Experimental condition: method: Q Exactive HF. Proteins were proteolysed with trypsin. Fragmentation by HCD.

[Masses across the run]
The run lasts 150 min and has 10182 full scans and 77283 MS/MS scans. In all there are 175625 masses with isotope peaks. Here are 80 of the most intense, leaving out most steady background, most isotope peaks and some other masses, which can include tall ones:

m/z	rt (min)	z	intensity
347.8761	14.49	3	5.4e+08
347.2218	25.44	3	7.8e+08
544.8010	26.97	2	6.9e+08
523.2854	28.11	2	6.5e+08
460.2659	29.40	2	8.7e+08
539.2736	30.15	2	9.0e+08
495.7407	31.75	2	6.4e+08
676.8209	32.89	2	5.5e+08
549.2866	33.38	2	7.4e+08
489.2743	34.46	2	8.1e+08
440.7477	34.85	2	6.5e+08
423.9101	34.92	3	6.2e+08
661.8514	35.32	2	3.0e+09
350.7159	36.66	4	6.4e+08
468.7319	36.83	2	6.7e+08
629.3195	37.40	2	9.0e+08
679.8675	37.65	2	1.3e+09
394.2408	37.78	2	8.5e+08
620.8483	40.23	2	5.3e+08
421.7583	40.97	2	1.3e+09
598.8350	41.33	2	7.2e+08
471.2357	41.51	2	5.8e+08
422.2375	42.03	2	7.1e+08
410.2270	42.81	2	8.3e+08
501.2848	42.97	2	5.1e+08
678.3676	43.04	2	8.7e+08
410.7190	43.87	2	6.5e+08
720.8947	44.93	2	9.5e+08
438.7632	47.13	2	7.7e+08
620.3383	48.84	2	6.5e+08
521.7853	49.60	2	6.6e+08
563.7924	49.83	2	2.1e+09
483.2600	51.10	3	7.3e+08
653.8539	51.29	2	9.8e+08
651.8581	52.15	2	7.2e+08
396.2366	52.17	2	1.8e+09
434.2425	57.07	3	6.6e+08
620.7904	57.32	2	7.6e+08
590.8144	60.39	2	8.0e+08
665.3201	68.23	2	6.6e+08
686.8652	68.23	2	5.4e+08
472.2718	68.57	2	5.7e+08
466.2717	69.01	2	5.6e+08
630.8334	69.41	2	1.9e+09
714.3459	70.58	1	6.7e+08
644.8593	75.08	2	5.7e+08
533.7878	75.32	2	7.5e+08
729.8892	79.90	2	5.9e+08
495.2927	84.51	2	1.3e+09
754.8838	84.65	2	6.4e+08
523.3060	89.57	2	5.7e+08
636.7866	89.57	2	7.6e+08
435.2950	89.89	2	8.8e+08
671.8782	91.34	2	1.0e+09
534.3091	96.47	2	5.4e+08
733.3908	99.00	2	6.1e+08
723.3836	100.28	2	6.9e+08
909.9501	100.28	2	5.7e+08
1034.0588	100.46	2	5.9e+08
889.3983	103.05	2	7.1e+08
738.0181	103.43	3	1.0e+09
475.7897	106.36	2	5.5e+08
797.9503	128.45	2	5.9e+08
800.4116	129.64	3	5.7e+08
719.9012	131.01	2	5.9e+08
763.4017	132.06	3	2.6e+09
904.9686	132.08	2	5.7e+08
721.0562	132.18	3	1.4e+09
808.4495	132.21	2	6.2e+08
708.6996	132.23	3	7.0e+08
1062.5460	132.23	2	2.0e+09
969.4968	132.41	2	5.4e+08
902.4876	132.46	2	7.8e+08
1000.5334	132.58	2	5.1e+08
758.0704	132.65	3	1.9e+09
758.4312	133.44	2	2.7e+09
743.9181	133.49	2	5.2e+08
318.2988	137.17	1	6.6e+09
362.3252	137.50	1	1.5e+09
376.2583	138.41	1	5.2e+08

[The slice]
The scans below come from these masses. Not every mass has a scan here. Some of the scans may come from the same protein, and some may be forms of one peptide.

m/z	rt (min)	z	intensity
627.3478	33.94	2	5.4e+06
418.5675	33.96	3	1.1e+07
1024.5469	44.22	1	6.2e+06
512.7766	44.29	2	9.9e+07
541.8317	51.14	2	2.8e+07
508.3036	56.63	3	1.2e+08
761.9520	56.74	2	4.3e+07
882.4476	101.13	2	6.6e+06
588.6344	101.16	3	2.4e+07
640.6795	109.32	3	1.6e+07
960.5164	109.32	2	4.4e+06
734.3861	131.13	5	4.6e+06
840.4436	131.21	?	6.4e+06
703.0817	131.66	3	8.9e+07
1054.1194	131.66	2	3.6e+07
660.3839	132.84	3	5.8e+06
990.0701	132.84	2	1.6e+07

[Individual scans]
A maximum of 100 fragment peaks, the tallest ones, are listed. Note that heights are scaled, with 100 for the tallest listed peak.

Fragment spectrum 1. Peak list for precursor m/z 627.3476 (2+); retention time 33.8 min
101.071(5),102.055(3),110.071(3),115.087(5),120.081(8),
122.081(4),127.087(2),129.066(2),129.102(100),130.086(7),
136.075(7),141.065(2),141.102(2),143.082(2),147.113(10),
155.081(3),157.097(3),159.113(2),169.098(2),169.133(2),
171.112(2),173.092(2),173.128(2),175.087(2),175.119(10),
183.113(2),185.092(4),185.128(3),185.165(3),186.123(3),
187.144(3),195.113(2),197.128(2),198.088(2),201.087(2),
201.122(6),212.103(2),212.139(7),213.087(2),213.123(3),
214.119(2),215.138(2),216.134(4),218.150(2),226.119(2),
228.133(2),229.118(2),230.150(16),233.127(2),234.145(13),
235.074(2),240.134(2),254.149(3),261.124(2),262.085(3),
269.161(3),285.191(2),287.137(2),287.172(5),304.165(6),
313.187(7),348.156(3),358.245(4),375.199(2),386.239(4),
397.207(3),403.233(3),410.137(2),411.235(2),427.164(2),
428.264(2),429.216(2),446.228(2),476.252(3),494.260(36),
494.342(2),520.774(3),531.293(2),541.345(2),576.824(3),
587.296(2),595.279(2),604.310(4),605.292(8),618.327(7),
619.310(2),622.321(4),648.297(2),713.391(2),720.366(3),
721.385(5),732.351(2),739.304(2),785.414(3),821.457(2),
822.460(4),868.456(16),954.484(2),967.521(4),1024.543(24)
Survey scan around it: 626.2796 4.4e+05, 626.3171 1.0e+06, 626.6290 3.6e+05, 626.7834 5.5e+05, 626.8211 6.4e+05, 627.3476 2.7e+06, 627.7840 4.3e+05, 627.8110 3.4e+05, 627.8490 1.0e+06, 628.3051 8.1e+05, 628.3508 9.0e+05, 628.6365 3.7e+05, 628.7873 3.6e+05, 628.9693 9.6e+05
Candidate: TKGVFVQPYSK
Confidence: confident, 99%
From: Cytochrome f (petA, R9ZVG4, Phaeocystis globosa)
Matched peaks: 101.071 immonium Q; 120.081 immonium F; 129.102 y1-H2O; 130.086 y1-NH3; 136.075 immonium Y; 147.113 y1; 212.139 b2-H2O; 213.123 b2-NH3; 216.134 y2-H2O; 230.150 b2; 234.145 y2; 269.161 b3-H2O; 285.191 int KGV; 287.172 b3; 304.165 int GVF; 348.156 int PYS; 358.245 a4; 375.199 int FVQ; 386.239 b4; 397.207 y3; 403.233 int GVFV; 476.252 y4-H2O; 494.260 y4; 576.824 y10^2; 604.310 y5-H2O; 605.292 y5-NH3; 622.321 y5; 721.385 y6; 868.456 y7; 967.521 y8; 1024.543 y9

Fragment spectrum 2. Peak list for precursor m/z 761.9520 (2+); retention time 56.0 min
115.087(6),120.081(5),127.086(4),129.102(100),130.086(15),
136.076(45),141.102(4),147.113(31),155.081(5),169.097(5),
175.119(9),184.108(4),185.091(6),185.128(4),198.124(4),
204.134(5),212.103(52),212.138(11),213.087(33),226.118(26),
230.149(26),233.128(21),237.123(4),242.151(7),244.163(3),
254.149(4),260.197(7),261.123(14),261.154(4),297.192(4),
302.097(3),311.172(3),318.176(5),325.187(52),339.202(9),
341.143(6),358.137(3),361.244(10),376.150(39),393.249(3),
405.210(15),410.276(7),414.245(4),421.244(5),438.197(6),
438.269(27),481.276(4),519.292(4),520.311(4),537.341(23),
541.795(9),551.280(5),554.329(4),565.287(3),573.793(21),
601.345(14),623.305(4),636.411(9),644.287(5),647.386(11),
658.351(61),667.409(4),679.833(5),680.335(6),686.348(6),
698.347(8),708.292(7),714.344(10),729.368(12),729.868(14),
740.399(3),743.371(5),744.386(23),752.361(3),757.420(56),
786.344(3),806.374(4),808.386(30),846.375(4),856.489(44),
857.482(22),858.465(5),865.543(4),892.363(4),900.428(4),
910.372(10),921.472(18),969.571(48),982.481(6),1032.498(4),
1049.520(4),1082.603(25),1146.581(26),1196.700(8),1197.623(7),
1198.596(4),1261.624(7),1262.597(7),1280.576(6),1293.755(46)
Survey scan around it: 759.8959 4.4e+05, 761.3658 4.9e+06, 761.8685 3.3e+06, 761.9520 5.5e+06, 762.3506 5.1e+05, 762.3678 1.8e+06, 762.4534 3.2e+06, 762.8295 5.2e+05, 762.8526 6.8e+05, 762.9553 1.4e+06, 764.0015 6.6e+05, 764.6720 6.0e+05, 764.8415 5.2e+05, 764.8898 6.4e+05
Candidate: TKPNILVVGPVSGNK
Confidence: confident, 99%
From: Cytochrome f (petA, R9ZVG4, Phaeocystis globosa)
Matched peaks: 129.102 y1-H2O; 130.086 y1-NH3; 147.113 y1; 212.138 b2-H2O; 230.149 b2; 254.149 int VGP; 261.154 y2; 318.176 y3; 325.187 int PNI; 405.210 y4; 438.269 int PNIL; 537.341 int PNILV; 554.329 b5; 636.411 int PNILVV; 647.386 y13^2; 658.351 y7; 667.409 b6; 740.399 y8-NH3; 757.420 y8; 856.489 y9; 865.543 b8; 969.571 y10; 1196.700 y12; 1293.755 y13

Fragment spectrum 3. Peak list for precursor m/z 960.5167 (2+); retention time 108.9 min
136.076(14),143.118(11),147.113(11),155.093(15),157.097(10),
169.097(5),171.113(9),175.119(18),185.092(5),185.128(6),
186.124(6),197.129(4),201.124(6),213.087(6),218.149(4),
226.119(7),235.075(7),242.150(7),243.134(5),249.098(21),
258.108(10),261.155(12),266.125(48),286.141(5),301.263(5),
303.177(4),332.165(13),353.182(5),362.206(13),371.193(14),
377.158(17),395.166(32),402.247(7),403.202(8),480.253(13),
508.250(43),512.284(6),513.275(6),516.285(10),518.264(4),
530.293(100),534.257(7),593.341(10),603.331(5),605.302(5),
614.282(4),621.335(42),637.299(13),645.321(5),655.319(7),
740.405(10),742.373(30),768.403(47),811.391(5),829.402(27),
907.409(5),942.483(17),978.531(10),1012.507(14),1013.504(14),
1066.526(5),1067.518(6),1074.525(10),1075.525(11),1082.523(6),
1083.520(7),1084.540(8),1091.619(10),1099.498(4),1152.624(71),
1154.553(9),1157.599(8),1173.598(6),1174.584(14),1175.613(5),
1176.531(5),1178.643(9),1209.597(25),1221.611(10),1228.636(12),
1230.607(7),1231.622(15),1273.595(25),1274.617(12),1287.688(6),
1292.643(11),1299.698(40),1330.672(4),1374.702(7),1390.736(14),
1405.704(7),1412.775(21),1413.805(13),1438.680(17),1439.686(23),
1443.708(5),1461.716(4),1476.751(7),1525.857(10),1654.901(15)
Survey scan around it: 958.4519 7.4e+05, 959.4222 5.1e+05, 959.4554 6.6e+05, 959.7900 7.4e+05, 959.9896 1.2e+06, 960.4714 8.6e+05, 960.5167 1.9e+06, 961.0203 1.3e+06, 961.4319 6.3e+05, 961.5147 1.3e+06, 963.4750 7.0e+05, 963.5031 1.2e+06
Candidate: HQEIIFPILSPDPATNK
Confidence: confident, 99%
From: Cytochrome f (petA, R9ZVG4, Phaeocystis globosa)
Matched peaks: 147.113 y1; 157.097 int SP-CO; 169.097 int PA; 185.092 int SP; 201.124 int LS; 213.087 int PD; 243.134 int EI; 249.098 b2-NH3; 258.108 int QE; 261.155 y2; 266.125 b2; 353.182 int QEI-H2O; 362.206 y3; 371.193 int QEI; 377.158 b3-H2O; 395.166 b3; 480.253 a4; 508.250 b4; 512.284 y5-H2O; 530.293 y5; 593.341 a5; 621.335 b5; 645.321 y6; 740.405 a6; 742.373 y7; 768.403 b6; 811.391 y8-H2O; 829.402 y8; 942.483 y9; 978.531 b8; 1091.619 b9; 1152.624 y11; 1299.698 y12; 1390.736 b12; 1412.775 y13; 1525.857 y14; 1654.901 y15

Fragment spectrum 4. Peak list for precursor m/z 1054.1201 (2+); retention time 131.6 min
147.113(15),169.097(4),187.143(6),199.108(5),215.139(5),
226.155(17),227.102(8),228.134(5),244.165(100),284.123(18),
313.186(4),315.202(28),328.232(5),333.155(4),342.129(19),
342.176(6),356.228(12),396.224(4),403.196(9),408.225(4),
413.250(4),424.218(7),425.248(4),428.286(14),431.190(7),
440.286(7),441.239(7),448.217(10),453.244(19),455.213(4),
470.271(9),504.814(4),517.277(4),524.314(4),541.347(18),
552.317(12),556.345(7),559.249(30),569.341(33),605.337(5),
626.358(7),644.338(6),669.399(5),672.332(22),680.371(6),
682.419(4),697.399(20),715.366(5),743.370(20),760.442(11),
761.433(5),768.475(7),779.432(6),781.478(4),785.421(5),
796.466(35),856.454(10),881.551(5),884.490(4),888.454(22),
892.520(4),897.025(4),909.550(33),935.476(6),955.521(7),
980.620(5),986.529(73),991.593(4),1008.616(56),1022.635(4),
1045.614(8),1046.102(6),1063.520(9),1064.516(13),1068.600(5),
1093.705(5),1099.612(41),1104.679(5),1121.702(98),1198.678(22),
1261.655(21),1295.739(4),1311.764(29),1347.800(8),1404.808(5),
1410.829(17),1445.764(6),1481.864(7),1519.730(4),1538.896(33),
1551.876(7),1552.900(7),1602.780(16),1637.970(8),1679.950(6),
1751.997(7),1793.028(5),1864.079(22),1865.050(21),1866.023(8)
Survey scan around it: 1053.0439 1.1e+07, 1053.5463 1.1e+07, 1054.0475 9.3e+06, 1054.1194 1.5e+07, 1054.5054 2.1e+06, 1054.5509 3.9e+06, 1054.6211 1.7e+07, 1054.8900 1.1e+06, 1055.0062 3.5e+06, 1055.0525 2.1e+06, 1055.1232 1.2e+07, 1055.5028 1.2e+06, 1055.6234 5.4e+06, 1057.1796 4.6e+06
Candidate: KGGLNVGAVLVLPEGFQLAPK
Confidence: confident, 99%
From: Cytochrome f (petA, R9ZVG4, Phaeocystis globosa)
Matched peaks: 147.113 y1; 169.097 b2-NH3; 199.108 int PE-CO; 226.155 y2-H2O; 227.102 int PE; 228.134 int LN; 244.165 y2; 284.123 int PEG; 313.186 int QLA; 315.202 y3; 328.232 a4; 333.155 int GFQ; 342.176 int GGLN; 356.228 b4; 428.286 y4; 431.190 int PEGF; 453.244 b5-NH3; 470.271 b5; 504.814 b11^2; 541.347 a6; 552.317 b6-NH3; 556.345 y5; 559.249 int PEGFQ; 569.341 b6; 626.358 b7; 669.399 a8; 672.332 int PEGFQL; 680.371 b8-NH3; 697.399 b8; 760.442 y7; 761.433 y15-NH3^2; 768.475 a9; 779.432 b9-NH3; 796.466 b9; 881.551 a10; 892.520 b10-NH3; 897.025 b18^2; 909.550 b10; 980.620 a11; 986.529 y9; 991.593 b11-NH3; 1008.616 b11; 1045.614 parent-NH3^2; 1093.705 a12; 1099.612 y10; 1104.679 b12-NH3; 1121.702 b12; 1198.678 y11; 1311.764 y12; 1347.800 b14; 1404.808 b15; 1410.829 y13; 1481.864 y14; 1538.896 y15; 1551.876 b16; 1637.970 y16; 1679.950 b17; 1751.997 y17; 1793.028 b18; 1864.079 b19

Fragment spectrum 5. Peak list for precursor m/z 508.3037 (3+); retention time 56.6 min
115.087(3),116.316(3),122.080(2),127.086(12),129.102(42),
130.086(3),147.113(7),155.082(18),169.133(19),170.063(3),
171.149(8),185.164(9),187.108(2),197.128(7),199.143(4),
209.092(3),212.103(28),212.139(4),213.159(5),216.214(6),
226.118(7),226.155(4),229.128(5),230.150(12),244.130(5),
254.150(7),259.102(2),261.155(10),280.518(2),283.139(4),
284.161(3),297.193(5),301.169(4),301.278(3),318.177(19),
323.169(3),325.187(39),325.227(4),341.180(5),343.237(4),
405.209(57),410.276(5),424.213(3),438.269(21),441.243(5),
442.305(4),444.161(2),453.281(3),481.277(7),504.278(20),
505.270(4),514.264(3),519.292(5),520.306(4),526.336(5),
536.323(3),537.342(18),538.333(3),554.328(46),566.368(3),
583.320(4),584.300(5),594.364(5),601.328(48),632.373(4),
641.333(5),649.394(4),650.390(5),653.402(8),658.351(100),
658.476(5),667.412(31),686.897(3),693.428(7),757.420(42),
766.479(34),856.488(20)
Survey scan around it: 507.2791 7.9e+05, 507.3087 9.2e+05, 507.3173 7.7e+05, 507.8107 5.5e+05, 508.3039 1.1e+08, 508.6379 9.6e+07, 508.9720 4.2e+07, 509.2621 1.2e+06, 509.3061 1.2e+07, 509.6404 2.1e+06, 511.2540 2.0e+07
The same neutral mass as scan 2, in a different charge state. Shared peaks include that scan's b6, y1, y2, y3, y4, y7, y8 and y9.
Candidate: TKPNILVVGPVSGNK
Confidence: confident, 99%
From: Cytochrome f (petA, R9ZVG4, Phaeocystis globosa)
Matched peaks: 127.086 int GP-CO; 129.102 y1-H2O; 130.086 y1-NH3; 147.113 y1; 155.082 int GP; 169.133 int PV-CO; 171.149 int VV-CO; 185.164 int LV-CO; 187.108 int VS; 197.128 int PV; 199.143 int VV; 212.103 int PN; 212.139 b2-H2O; 213.159 int LV; 226.155 int KP; 230.150 b2; 244.130 y2-NH3; 254.150 int VGP; 259.102 int SGN; 261.155 y2; 284.161 int PVS; 301.169 y6^2; 318.177 y3; 325.187 int PNI; 341.180 int GPVS; 405.209 y4; 438.269 int PNIL; 441.243 b4; 453.281 int KPNI; 504.278 y5; 526.336 a5; 536.323 b5-H2O; 537.342 int PNILV; 554.328 b5; 583.320 y6-H2O; 584.300 y6-NH3; 594.364 b12-H2O^2; 601.328 y6; 650.390 b6-NH3; 658.351 y7; 667.412 b6; 757.420 y8; 766.479 b7; 856.488 y9

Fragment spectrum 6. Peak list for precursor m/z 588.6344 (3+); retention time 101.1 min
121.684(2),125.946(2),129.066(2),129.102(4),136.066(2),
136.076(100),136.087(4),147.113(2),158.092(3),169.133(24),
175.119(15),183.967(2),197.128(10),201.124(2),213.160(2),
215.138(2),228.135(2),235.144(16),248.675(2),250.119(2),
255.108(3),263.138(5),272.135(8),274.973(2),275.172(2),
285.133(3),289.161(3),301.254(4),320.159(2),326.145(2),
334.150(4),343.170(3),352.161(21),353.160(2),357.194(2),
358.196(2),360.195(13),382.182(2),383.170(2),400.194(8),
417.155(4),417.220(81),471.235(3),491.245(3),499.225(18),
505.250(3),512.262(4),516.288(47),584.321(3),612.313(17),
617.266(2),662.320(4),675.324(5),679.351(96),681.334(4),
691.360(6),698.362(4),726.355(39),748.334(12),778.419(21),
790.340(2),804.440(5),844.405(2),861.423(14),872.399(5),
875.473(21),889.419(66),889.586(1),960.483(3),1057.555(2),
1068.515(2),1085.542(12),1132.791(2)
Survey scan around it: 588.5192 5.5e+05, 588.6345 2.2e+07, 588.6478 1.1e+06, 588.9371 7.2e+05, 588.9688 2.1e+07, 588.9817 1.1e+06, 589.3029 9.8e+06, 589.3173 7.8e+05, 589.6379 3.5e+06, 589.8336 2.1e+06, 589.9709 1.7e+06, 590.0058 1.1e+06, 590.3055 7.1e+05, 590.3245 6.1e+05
Candidate: DVHFLNYPVYVGANR
Confidence: confident, 99%
From: Cytochrome f (petA, R9ZVG4, Phaeocystis globosa)
Matched peaks: 129.066 int GA; 136.076 immonium Y; 158.092 y1-NH3; 169.133 int PV-CO; 175.119 y1; 197.128 int PV; 228.135 int LN; 235.144 int VY-CO; 250.119 b4^2; 263.138 int VY; 272.135 y2-NH3; 285.133 int HF; 289.161 y2; 320.159 int YVG; 334.150 b3-H2O; 343.170 y3-NH3; 352.161 b3; 360.195 y3; 400.194 y4-NH3; 417.220 y4; 471.235 a4; 499.225 b4; 512.262 int HFLN; 516.288 y5; 584.321 a5; 612.313 b5; 662.320 y6-NH3; 679.351 y6; 698.362 y12-NH3^2; 726.355 b6; 778.419 y7; 861.423 a7; 872.399 b7-NH3; 875.473 y8; 889.419 b7; 1068.515 b9-NH3; 1085.542 b9

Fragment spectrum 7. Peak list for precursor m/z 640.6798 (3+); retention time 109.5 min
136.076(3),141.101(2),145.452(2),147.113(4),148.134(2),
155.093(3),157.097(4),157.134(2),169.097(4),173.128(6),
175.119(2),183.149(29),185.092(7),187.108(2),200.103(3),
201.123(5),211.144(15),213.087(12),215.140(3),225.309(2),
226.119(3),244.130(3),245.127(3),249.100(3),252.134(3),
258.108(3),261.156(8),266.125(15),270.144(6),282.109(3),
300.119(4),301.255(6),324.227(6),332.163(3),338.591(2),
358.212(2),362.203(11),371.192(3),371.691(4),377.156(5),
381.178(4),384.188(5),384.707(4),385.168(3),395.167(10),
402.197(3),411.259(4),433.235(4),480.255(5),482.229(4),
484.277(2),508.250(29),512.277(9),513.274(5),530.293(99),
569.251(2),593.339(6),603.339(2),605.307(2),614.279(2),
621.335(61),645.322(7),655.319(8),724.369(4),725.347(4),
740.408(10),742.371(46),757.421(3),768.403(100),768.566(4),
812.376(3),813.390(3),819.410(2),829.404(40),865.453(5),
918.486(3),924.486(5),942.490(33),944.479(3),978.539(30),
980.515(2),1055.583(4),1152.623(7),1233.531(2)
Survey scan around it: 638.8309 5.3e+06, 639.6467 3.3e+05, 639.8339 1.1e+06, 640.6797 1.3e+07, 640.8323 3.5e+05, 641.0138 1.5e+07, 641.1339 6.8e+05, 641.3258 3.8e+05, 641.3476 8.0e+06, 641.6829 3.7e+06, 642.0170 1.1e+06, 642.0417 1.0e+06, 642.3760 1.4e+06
The same neutral mass as scan 3, at another charge. The peaks in common include scan 3's y2, y3, y5, y6, y7, y8, y9 and y11.
Candidate: HQEIIFPILSPDPATNK
Confidence: confident, 99%
From: Cytochrome f (petA, R9ZVG4, Phaeocystis globosa)
Matched peaks: 141.101 int PA-CO; 147.113 y1; 157.097 int SP-CO; 169.097 int PA; 173.128 int LS-CO; 183.149 int PI-CO; 185.092 int SP; 201.123 int LS; 211.144 int PI; 213.087 int PD; 244.130 y2-NH3; 245.127 int FP; 249.100 b2-NH3; 252.134 int PAT-H2O; 258.108 int QE; 261.156 y2; 266.125 b2; 270.144 int PAT; 282.109 int SPD-H2O; 300.119 int SPD; 324.227 int PIL; 358.212 int IFP; 362.203 y3; 371.192 int QEI; 371.691 y7^2; 377.156 b3-H2O; 381.178 int PDPA; 384.188 int PATN; 384.707 b6^2; 385.168 int DPAT; 395.167 b3; 411.259 int PILS; 433.235 y4; 480.255 a4; 484.277 int QEII; 508.250 b4; 512.277 y5-H2O; 530.293 y5; 593.339 a5; 621.335 b5; 645.322 y6; 724.369 y7-H2O; 725.347 y7-NH3; 740.408 a6; 742.371 y7; 768.403 b6; 812.376 y8-NH3; 829.404 y8; 865.453 b7; 924.486 y9-H2O; 942.490 y9; 978.539 b8; 1055.583 y10; 1152.623 y11

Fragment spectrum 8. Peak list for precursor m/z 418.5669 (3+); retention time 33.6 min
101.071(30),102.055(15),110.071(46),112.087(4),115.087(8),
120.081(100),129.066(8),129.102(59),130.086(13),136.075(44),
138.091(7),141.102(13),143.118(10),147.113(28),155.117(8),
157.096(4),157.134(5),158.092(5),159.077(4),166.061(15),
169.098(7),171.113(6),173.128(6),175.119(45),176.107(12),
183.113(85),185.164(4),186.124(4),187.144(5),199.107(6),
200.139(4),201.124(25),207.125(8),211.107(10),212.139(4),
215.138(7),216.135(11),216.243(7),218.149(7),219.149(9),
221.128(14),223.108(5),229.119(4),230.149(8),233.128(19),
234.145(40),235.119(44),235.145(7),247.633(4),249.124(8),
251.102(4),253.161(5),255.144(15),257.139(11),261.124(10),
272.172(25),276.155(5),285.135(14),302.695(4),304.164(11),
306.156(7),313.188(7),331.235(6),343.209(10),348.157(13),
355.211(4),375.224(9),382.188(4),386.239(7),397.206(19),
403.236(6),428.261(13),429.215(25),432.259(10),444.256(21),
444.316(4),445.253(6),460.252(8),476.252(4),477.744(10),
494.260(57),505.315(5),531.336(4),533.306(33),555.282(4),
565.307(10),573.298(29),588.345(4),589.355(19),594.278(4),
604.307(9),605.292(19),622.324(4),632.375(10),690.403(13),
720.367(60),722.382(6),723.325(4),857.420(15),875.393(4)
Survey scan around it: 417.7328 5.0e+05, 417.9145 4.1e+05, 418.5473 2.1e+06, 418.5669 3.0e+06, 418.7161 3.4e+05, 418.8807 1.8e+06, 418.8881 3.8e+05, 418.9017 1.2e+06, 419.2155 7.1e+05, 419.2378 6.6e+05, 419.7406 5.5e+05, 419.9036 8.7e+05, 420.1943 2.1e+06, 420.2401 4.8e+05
Same neutral mass as scan 1, at another charge and at about the same time. Recurring here: scan 1's b2, b4, y1, y2, y3, y4 and y5.
Candidate: TKGVFVQPYSK
Confidence: confident, 99%
From: Cytochrome f (petA, R9ZVG4, Phaeocystis globosa)
Matched peaks: 101.071 immonium Q; 120.081 immonium F; 129.102 y1-H2O; 130.086 y1-NH3; 136.075 immonium Y; 147.113 y1; 199.107 y3^2; 212.139 b2-H2O; 216.135 y2-H2O; 230.149 b2; 234.145 y2; 247.633 y4^2; 304.164 int GVF; 348.157 int PYS; 386.239 b4; 397.206 y3; 403.236 int GVFV; 432.259 int KGVF; 476.252 y4-H2O; 494.260 y4; 505.315 a5; 533.306 b5; 604.307 y5-H2O; 605.292 y5-NH3; 622.324 y5; 632.375 b6

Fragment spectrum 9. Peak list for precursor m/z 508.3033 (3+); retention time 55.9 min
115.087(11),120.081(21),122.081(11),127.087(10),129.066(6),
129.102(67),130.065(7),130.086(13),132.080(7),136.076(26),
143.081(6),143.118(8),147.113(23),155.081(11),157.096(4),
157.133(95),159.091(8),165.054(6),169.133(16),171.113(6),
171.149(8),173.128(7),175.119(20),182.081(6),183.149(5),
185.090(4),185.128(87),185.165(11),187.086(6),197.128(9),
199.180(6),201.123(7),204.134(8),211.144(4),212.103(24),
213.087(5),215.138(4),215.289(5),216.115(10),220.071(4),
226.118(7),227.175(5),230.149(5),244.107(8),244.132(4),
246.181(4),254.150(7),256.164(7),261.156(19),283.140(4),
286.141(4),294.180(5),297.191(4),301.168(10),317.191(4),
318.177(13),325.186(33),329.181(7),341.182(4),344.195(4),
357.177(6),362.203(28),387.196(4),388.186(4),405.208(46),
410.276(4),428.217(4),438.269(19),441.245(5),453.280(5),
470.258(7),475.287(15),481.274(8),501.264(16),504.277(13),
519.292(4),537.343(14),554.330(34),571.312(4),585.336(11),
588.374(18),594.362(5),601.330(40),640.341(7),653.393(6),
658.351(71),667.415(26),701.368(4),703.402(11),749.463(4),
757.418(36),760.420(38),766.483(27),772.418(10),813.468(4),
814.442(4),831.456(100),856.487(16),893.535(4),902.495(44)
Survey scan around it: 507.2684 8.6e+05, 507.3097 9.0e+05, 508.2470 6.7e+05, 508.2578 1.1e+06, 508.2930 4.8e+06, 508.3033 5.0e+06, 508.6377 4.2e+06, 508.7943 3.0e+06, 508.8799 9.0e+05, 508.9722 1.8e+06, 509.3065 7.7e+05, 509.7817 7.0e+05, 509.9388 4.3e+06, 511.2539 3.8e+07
The same precursor as scan 5. The peaks in common include scan 5's y3, y4, y5, y6, y6^2, y7, y8 and y9.
Candidate: TKPNILVVGPVSGNK
Confidence: confident, 99%
From: Cytochrome f (petA, R9ZVG4, Phaeocystis globosa)
Matched peaks: 129.102 y1-H2O; 130.086 y1-NH3; 147.113 y1; 230.149 b2; 244.132 y2-NH3; 254.150 int VGP; 256.164 int VVG; 261.156 y2; 301.168 y6^2; 318.177 y3; 325.186 int PNI; 341.182 int GPVS; 387.196 y4-H2O; 388.186 y4-NH3; 405.208 y4; 438.269 int PNIL; 441.245 b4; 453.280 b9-NH3^2; 504.277 y5; 554.330 b5; 594.362 b12-H2O^2; 601.330 y6; 640.341 y7-H2O; 658.351 y7; 667.415 b6; 757.418 y8; 766.483 b7; 856.487 y9

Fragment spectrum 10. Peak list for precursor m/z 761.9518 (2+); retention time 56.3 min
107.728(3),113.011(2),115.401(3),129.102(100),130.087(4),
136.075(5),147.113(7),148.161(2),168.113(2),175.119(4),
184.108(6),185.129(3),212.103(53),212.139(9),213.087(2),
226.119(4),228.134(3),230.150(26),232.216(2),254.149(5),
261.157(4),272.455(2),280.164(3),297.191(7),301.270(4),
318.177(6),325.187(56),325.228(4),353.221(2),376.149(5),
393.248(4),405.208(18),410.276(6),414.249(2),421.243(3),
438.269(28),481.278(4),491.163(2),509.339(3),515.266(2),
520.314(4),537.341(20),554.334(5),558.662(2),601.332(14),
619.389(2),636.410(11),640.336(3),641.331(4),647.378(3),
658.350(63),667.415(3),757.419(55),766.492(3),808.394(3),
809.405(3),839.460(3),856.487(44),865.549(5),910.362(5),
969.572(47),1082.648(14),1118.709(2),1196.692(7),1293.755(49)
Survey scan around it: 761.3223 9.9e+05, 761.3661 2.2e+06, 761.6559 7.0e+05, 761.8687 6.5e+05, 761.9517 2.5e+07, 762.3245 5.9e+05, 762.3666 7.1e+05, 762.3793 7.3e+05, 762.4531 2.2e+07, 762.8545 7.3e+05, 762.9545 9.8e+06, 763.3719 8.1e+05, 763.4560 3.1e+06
Same neutral mass as scan 5, at another charge and at about the same time. Recurring here: that scan's y1, y2, y3, y4, y6, y7, y8 and y9.
Candidate: TKPNILVVGPVSGNK
Confidence: confident, 99%
From: Cytochrome f (petA, R9ZVG4, Phaeocystis globosa)
Matched peaks: 129.102 y1-H2O; 130.087 y1-NH3; 147.113 y1; 184.108 int PN-CO; 212.103 int PN; 212.139 b2-H2O; 228.134 int NI; 230.150 b2; 254.149 int VGP; 261.157 y2; 318.177 y3; 325.187 int PNI; 405.208 y4; 438.269 int PNIL; 537.341 int PNILV; 554.334 b5; 601.332 y6; 636.410 int PNILVV; 640.336 y7-H2O; 641.331 y7-NH3; 647.378 y13^2; 658.350 y7; 667.415 b6; 757.419 y8; 766.492 b7; 839.460 y9-NH3; 856.487 y9; 865.549 b8; 969.572 y10; 1082.648 y11; 1118.709 b11; 1196.692 y12; 1293.755 y13

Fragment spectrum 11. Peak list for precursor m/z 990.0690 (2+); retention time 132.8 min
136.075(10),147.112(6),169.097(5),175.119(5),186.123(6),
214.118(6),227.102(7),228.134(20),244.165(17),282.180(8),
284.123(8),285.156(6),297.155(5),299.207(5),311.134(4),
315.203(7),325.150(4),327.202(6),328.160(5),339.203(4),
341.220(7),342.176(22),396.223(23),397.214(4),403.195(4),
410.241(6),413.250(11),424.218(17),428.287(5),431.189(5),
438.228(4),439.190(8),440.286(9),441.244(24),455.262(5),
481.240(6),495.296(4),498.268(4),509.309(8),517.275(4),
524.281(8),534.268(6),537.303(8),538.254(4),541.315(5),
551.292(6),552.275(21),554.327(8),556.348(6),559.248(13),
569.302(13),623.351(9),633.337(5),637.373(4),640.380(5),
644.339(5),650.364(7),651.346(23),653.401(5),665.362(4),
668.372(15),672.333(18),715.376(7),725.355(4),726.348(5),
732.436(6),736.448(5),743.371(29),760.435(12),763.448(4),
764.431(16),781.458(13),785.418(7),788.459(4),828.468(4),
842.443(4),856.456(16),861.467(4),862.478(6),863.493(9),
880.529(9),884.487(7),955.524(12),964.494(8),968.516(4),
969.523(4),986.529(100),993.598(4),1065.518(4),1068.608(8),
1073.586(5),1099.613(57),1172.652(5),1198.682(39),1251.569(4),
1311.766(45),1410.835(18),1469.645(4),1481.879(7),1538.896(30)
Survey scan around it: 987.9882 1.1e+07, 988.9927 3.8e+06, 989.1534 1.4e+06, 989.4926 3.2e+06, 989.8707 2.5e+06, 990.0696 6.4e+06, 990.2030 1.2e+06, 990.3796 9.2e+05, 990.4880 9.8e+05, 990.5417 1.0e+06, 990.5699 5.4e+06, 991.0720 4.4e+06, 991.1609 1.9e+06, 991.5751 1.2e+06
Compared with scan 4, the neutral mass is about 128.10 Da lighter. The peaks in common include that scan's y7, y9, y10, y11, y12, y13, y14 and y15. Moved by the same mass: scan 4's b4 to 228.134 (b3 here), b5 to 342.176 (b4 here), b6 to 441.244 (b5 here), b7 to 498.268 (b6 here), b8 to 569.302 (b7 here).
Candidate: GGLNVGAVLVLPEGFQLAPK
Confidence: confident, 99%
From: Cytochrome f (petA, R9ZVG4, Phaeocystis globosa)
Matched peaks: 147.112 y1; 169.097 int AP; 186.123 int NV-CO; 214.118 int NV; 227.102 int PE; 228.134 b3; 244.165 y2; 282.180 int LAP; 284.123 int PEG; 285.156 int GLN; 315.203 y3; 325.150 b4-NH3; 327.202 int LNV; 341.220 int GAVL; 342.176 b4; 410.241 int QLAP; 413.250 a5; 424.218 b5-NH3; 428.287 y4; 431.189 int PEGF; 441.244 b5; 481.240 b6-NH3; 498.268 b6; 551.292 b7-H2O; 552.275 b7-NH3; 556.348 y5; 559.248 int PEGFQ; 569.302 b7; 640.380 a8; 650.364 b8-H2O; 651.346 b8-NH3; 668.372 b8; 672.333 int PEGFQL; 732.436 y14-H2O^2; 760.435 y7; 763.448 b9-H2O; 764.431 b9-NH3; 781.458 b9; 863.493 b10-NH3; 880.529 b10; 968.516 y9-H2O; 969.523 y9-H2O iso1; 986.529 y9; 1099.613 y10; 1198.682 y11; 1311.766 y12; 1410.835 y13; 1481.879 y14; 1538.896 y15

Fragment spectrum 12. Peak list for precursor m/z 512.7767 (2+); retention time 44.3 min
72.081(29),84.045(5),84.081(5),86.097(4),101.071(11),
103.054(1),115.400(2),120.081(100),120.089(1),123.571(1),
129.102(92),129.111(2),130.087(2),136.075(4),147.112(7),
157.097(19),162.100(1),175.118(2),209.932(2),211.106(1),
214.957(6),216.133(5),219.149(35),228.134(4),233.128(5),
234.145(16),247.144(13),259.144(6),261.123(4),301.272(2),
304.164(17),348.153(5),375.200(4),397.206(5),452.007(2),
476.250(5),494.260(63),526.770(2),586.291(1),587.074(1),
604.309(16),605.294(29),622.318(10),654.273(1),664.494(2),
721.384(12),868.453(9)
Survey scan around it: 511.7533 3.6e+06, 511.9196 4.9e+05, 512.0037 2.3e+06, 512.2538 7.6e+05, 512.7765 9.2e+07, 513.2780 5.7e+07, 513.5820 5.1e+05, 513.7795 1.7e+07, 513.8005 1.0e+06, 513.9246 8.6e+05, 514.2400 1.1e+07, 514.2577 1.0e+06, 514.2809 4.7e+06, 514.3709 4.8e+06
Compared with scan 8, this peptide measures about 229.14 Da lighter. Recurring here: that scan's y1, y2, y3, y4 and y5. Shifted by that mass: that scan's b4 to 157.097 (b2 here), b5 to 304.164 (b3 here).
Candidate: GVFVQPYSK
Confidence: confident, 99%
From: Cytochrome f (petA, R9ZVG4, Phaeocystis globosa)
Matched peaks: 72.081 immonium V; 84.045 immonium Q-NH3; 84.081 immonium K-NH3; 101.071 immonium Q; 120.081 immonium F; 129.102 a2; 130.087 y1-NH3; 136.075 immonium Y; 147.112 y1; 157.097 b2; 216.133 y2-H2O; 219.149 int VF-CO; 228.134 int VQ; 233.128 int PY-CO; 234.145 y2; 247.144 int VF; 261.123 int PY; 304.164 b3; 348.153 int PYS; 375.200 int FVQ; 397.206 y3; 476.250 y4-H2O; 494.260 y4; 604.309 y5-H2O; 605.294 y5-NH3; 622.318 y5; 721.384 y6; 868.453 y7

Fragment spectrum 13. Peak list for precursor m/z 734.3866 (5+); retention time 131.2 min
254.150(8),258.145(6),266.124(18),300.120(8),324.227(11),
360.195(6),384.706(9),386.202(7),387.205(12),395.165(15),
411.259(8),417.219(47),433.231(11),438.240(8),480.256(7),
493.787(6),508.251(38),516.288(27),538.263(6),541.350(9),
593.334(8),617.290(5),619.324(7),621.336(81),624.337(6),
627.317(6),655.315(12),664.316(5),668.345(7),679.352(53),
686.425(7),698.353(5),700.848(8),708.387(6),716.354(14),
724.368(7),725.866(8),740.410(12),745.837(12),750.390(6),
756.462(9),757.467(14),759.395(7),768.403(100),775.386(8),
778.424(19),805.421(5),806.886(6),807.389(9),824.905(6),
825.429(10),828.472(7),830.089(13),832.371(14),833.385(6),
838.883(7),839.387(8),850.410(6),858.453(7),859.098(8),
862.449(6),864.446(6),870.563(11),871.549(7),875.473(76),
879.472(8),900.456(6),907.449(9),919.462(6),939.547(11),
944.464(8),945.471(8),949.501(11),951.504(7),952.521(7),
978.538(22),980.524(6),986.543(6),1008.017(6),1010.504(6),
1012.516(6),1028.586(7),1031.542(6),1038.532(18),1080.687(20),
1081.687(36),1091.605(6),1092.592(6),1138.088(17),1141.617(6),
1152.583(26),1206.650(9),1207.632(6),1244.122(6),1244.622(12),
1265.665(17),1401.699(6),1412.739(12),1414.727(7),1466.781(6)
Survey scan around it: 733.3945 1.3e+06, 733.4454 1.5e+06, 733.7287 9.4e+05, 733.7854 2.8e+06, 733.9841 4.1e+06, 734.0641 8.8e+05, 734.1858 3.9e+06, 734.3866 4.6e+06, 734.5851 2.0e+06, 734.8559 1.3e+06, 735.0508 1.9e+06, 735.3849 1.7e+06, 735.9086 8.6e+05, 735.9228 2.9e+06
Candidate: HQEIIFPILSPDPATNKDVHFLNYPVYVGANR selected as M+3
Confidence: confident, 99%
From: Cytochrome f (petA, R9ZVG4, Phaeocystis globosa)
Matched peaks: 266.124 b2; 300.120 int SPD; 324.227 int PIL; 360.195 y3; 384.706 b6^2; 395.165 b3; 411.259 int PILS; 417.219 y4; 433.231 b7^2; 438.240 y8^2; 480.256 a4; 508.251 b4; 516.288 y5; 538.263 int FLNY; 621.336 b5; 679.352 y6; 698.353 y12-NH3^2; 740.410 a6; 750.390 b6-H2O; 768.403 b6; 778.424 y7; 858.453 y8-NH3; 875.473 y8; 951.504 b17^2; 978.538 b8; 1038.532 y9; 1138.088 y20^2; 1152.583 y10; 1244.122 y22^2; 1244.622 y22^2 iso1; 1265.665 y11; 1412.739 y12

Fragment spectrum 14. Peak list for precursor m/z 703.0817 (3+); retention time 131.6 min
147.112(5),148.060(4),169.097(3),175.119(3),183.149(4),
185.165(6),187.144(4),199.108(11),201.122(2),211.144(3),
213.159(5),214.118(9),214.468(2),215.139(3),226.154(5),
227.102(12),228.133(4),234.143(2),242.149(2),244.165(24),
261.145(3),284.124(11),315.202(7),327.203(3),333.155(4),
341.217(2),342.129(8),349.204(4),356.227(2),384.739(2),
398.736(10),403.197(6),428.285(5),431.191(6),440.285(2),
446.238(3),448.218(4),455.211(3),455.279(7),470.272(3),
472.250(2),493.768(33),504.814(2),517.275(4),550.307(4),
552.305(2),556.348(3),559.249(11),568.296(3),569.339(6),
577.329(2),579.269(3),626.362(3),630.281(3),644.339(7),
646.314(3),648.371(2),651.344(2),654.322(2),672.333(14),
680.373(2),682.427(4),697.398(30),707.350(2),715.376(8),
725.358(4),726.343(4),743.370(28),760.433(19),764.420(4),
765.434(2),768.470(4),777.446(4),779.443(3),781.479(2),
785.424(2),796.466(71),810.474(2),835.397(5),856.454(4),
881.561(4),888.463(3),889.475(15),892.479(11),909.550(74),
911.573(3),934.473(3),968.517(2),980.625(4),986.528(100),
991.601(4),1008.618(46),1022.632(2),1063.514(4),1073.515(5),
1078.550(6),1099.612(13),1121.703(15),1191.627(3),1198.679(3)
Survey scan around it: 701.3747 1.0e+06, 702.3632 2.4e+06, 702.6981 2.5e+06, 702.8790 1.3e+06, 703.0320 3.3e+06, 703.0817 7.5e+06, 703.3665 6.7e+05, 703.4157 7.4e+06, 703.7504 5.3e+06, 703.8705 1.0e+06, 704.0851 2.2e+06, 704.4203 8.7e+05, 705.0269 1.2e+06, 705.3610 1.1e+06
The same neutral mass as scan 4, in a different charge state and at about the same time. Recurring here: that scan's y2, y3, y4, y5, y7, y9, y10 and y11.
Candidate: KGGLNVGAVLVLPEGFQLAPK
Confidence: confident, 99%
From: Cytochrome f (petA, R9ZVG4, Phaeocystis globosa)
Matched peaks: 147.112 y1; 169.097 b2-NH3; 183.149 int LP-CO; 185.165 int VL-CO; 199.108 int PE-CO; 211.144 int LP; 213.159 int VL; 214.118 int NV; 226.154 y2-H2O; 227.102 int PE; 228.133 int LN; 242.149 int QL; 244.165 y2; 284.124 int PEG; 315.202 y3; 327.203 int LNV; 333.155 int GFQ; 341.217 int GAVL; 349.204 b8^2; 356.227 b4; 398.736 b9^2; 428.285 y4; 431.191 int PEGF; 446.238 int GFQL; 455.279 b10^2; 470.272 b5; 493.768 y9^2; 504.814 b11^2; 550.307 y10^2; 556.348 y5; 559.249 int PEGFQ; 569.339 b6; 626.362 b7; 672.333 int PEGFQL; 680.373 b8-NH3; 697.398 b8; 760.433 y7; 768.470 a9; 779.443 b9-NH3; 796.466 b9; 810.474 y16-H2O^2; 881.561 a10; 889.475 y8; 909.550 b10; 968.517 y9-H2O; 980.625 a11; 986.528 y9; 1008.618 b11; 1099.612 y10; 1121.703 b12; 1198.679 y11

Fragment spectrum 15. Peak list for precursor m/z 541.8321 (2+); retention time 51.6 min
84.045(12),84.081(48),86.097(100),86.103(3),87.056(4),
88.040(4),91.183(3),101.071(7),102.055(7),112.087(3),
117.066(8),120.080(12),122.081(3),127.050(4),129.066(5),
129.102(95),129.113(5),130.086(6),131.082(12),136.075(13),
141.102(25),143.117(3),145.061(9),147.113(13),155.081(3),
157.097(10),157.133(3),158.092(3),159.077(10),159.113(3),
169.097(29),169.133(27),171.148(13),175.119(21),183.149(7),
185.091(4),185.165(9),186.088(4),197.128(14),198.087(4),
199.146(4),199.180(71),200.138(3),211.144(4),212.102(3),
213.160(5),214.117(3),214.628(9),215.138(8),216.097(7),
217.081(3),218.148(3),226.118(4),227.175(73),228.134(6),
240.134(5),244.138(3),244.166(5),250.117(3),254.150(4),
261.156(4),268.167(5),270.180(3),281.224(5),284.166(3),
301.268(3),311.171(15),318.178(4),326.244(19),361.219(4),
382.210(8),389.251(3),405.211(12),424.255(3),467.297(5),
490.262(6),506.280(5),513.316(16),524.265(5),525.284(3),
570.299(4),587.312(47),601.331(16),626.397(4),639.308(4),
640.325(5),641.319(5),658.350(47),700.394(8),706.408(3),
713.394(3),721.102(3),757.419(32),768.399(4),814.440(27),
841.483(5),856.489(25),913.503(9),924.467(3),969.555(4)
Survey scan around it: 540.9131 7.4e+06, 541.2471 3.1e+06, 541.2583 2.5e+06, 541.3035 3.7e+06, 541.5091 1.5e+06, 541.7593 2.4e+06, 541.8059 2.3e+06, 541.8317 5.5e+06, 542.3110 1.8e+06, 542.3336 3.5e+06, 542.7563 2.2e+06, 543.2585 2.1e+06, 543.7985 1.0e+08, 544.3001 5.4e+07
Relative to scan 9, the neutral mass is about 440.24 Da lighter. Shared peaks include scan 9's y1, y2, y3, y4, y6, y7, y8 and y9. Shifted by that mass: that scan's b6 to 227.175 (b2 here), b7 to 326.244 (b3 here).
Candidate: ILVVGPVSGNK
Confidence: confident, 99%
From: Cytochrome f (petA, R9ZVG4, Phaeocystis globosa)
Matched peaks: 84.081 immonium K-NH3; 86.097 immonium L/I; 87.056 immonium N; 129.102 y1-H2O; 130.086 y1-NH3; 147.113 y1; 199.180 a2; 227.175 b2; 254.150 int VGP; 261.156 y2; 318.178 y3; 326.244 b3; 405.211 y4; 601.331 y6; 641.319 y7-NH3; 658.350 y7; 757.419 y8; 856.489 y9

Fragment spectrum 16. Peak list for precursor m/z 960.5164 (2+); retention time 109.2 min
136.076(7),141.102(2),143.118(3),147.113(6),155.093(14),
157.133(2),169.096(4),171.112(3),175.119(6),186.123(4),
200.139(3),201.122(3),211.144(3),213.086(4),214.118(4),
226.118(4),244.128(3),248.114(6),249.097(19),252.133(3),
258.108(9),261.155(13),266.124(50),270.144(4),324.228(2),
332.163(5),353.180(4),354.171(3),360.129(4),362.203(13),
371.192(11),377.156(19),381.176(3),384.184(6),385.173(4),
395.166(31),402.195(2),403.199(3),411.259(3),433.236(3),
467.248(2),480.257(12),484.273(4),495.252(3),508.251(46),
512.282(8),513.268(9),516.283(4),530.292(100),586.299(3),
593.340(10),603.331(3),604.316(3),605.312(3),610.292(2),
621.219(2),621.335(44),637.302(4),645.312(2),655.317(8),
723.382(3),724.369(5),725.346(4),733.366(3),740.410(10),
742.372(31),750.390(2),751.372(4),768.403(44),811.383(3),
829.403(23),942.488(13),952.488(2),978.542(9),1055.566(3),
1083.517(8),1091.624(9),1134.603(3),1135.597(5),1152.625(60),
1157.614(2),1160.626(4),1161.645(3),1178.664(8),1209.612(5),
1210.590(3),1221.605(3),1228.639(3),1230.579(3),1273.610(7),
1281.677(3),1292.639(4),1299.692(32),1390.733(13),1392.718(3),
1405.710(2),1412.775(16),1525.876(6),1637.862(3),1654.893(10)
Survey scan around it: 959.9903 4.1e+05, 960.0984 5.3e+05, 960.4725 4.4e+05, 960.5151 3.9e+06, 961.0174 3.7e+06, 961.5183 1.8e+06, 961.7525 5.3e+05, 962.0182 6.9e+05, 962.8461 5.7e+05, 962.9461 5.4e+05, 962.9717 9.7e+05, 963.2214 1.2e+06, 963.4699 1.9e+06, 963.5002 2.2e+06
Same precursor as scan 3 and at about the same time. Shared peaks include that scan's y5, y7, y8, y9, y11, y12, y13 and y15.
Candidate: HQEIIFPILSPDPATNK
Confidence: confident, 99%
From: Cytochrome f (petA, R9ZVG4, Phaeocystis globosa)
Matched peaks: 141.102 int PA-CO; 147.113 y1; 169.096 int PA; 201.122 int LS; 211.144 int PI; 213.086 int PD; 244.128 y2-NH3; 248.114 b2-H2O; 249.097 b2-NH3; 252.133 int PAT-H2O; 258.108 int QE; 261.155 y2; 266.124 b2; 270.144 int PAT; 324.228 int PIL; 353.180 int QEI-H2O; 362.203 y3; 371.192 int QEI; 377.156 b3-H2O; 381.176 int PDPA; 384.184 int PATN; 385.173 int DPAT; 395.166 b3; 411.259 int PILS; 433.236 y4; 480.257 a4; 484.273 int QEII; 508.251 b4; 512.282 y5-H2O; 513.268 y5-NH3; 530.292 y5; 593.340 a5; 621.335 b5; 725.346 y7-NH3; 740.410 a6; 742.372 y7; 750.390 b6-H2O; 751.372 b6-NH3; 768.403 b6; 829.403 y8; 942.488 y9; 978.542 b8; 1055.566 y10; 1091.624 b9; 1135.597 y11-NH3; 1152.625 y11; 1178.664 b10; 1281.677 y12-H2O; 1299.692 y12; 1390.733 b12; 1412.775 y13; 1637.862 y15-NH3; 1654.893 y15

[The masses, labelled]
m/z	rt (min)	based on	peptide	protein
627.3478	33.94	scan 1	TKGVFVQPYSK	petA
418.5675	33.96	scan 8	TKGVFVQPYSK	petA
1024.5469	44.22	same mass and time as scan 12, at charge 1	GVFVQPYSK	petA
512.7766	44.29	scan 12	GVFVQPYSK	petA
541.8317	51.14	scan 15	ILVVGPVSGNK	petA
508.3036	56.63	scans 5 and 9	TKPNILVVGPVSGNK	petA
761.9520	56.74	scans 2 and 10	TKPNILVVGPVSGNK	petA
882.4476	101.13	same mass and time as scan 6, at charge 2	DVHFLNYPVYVGANR	petA
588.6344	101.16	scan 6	DVHFLNYPVYVGANR	petA
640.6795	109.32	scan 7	HQEIIFPILSPDPATNK	petA
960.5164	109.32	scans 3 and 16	HQEIIFPILSPDPATNK	petA
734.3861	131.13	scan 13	HQEIIFPILSPDPATNKDVHFLNYPVYVGANR selected as M+3	petA
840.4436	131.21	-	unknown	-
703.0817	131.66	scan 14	KGGLNVGAVLVLPEGFQLAPK	petA
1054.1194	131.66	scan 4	KGGLNVGAVLVLPEGFQLAPK	petA
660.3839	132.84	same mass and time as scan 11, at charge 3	GGLNVGAVLVLPEGFQLAPK	petA
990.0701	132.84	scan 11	GGLNVGAVLVLPEGFQLAPK	petA

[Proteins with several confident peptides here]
- Scans 1, 2, 3, 4, 5, 6, 7, 8, 9, 10, 11, 12, 13, 14, 15 and 16: 9 peptides of Cytochrome f (petA, R9ZVG4, Phaeocystis globosa). These scans cover residues 95-115 and 126-183 of its 313 residues.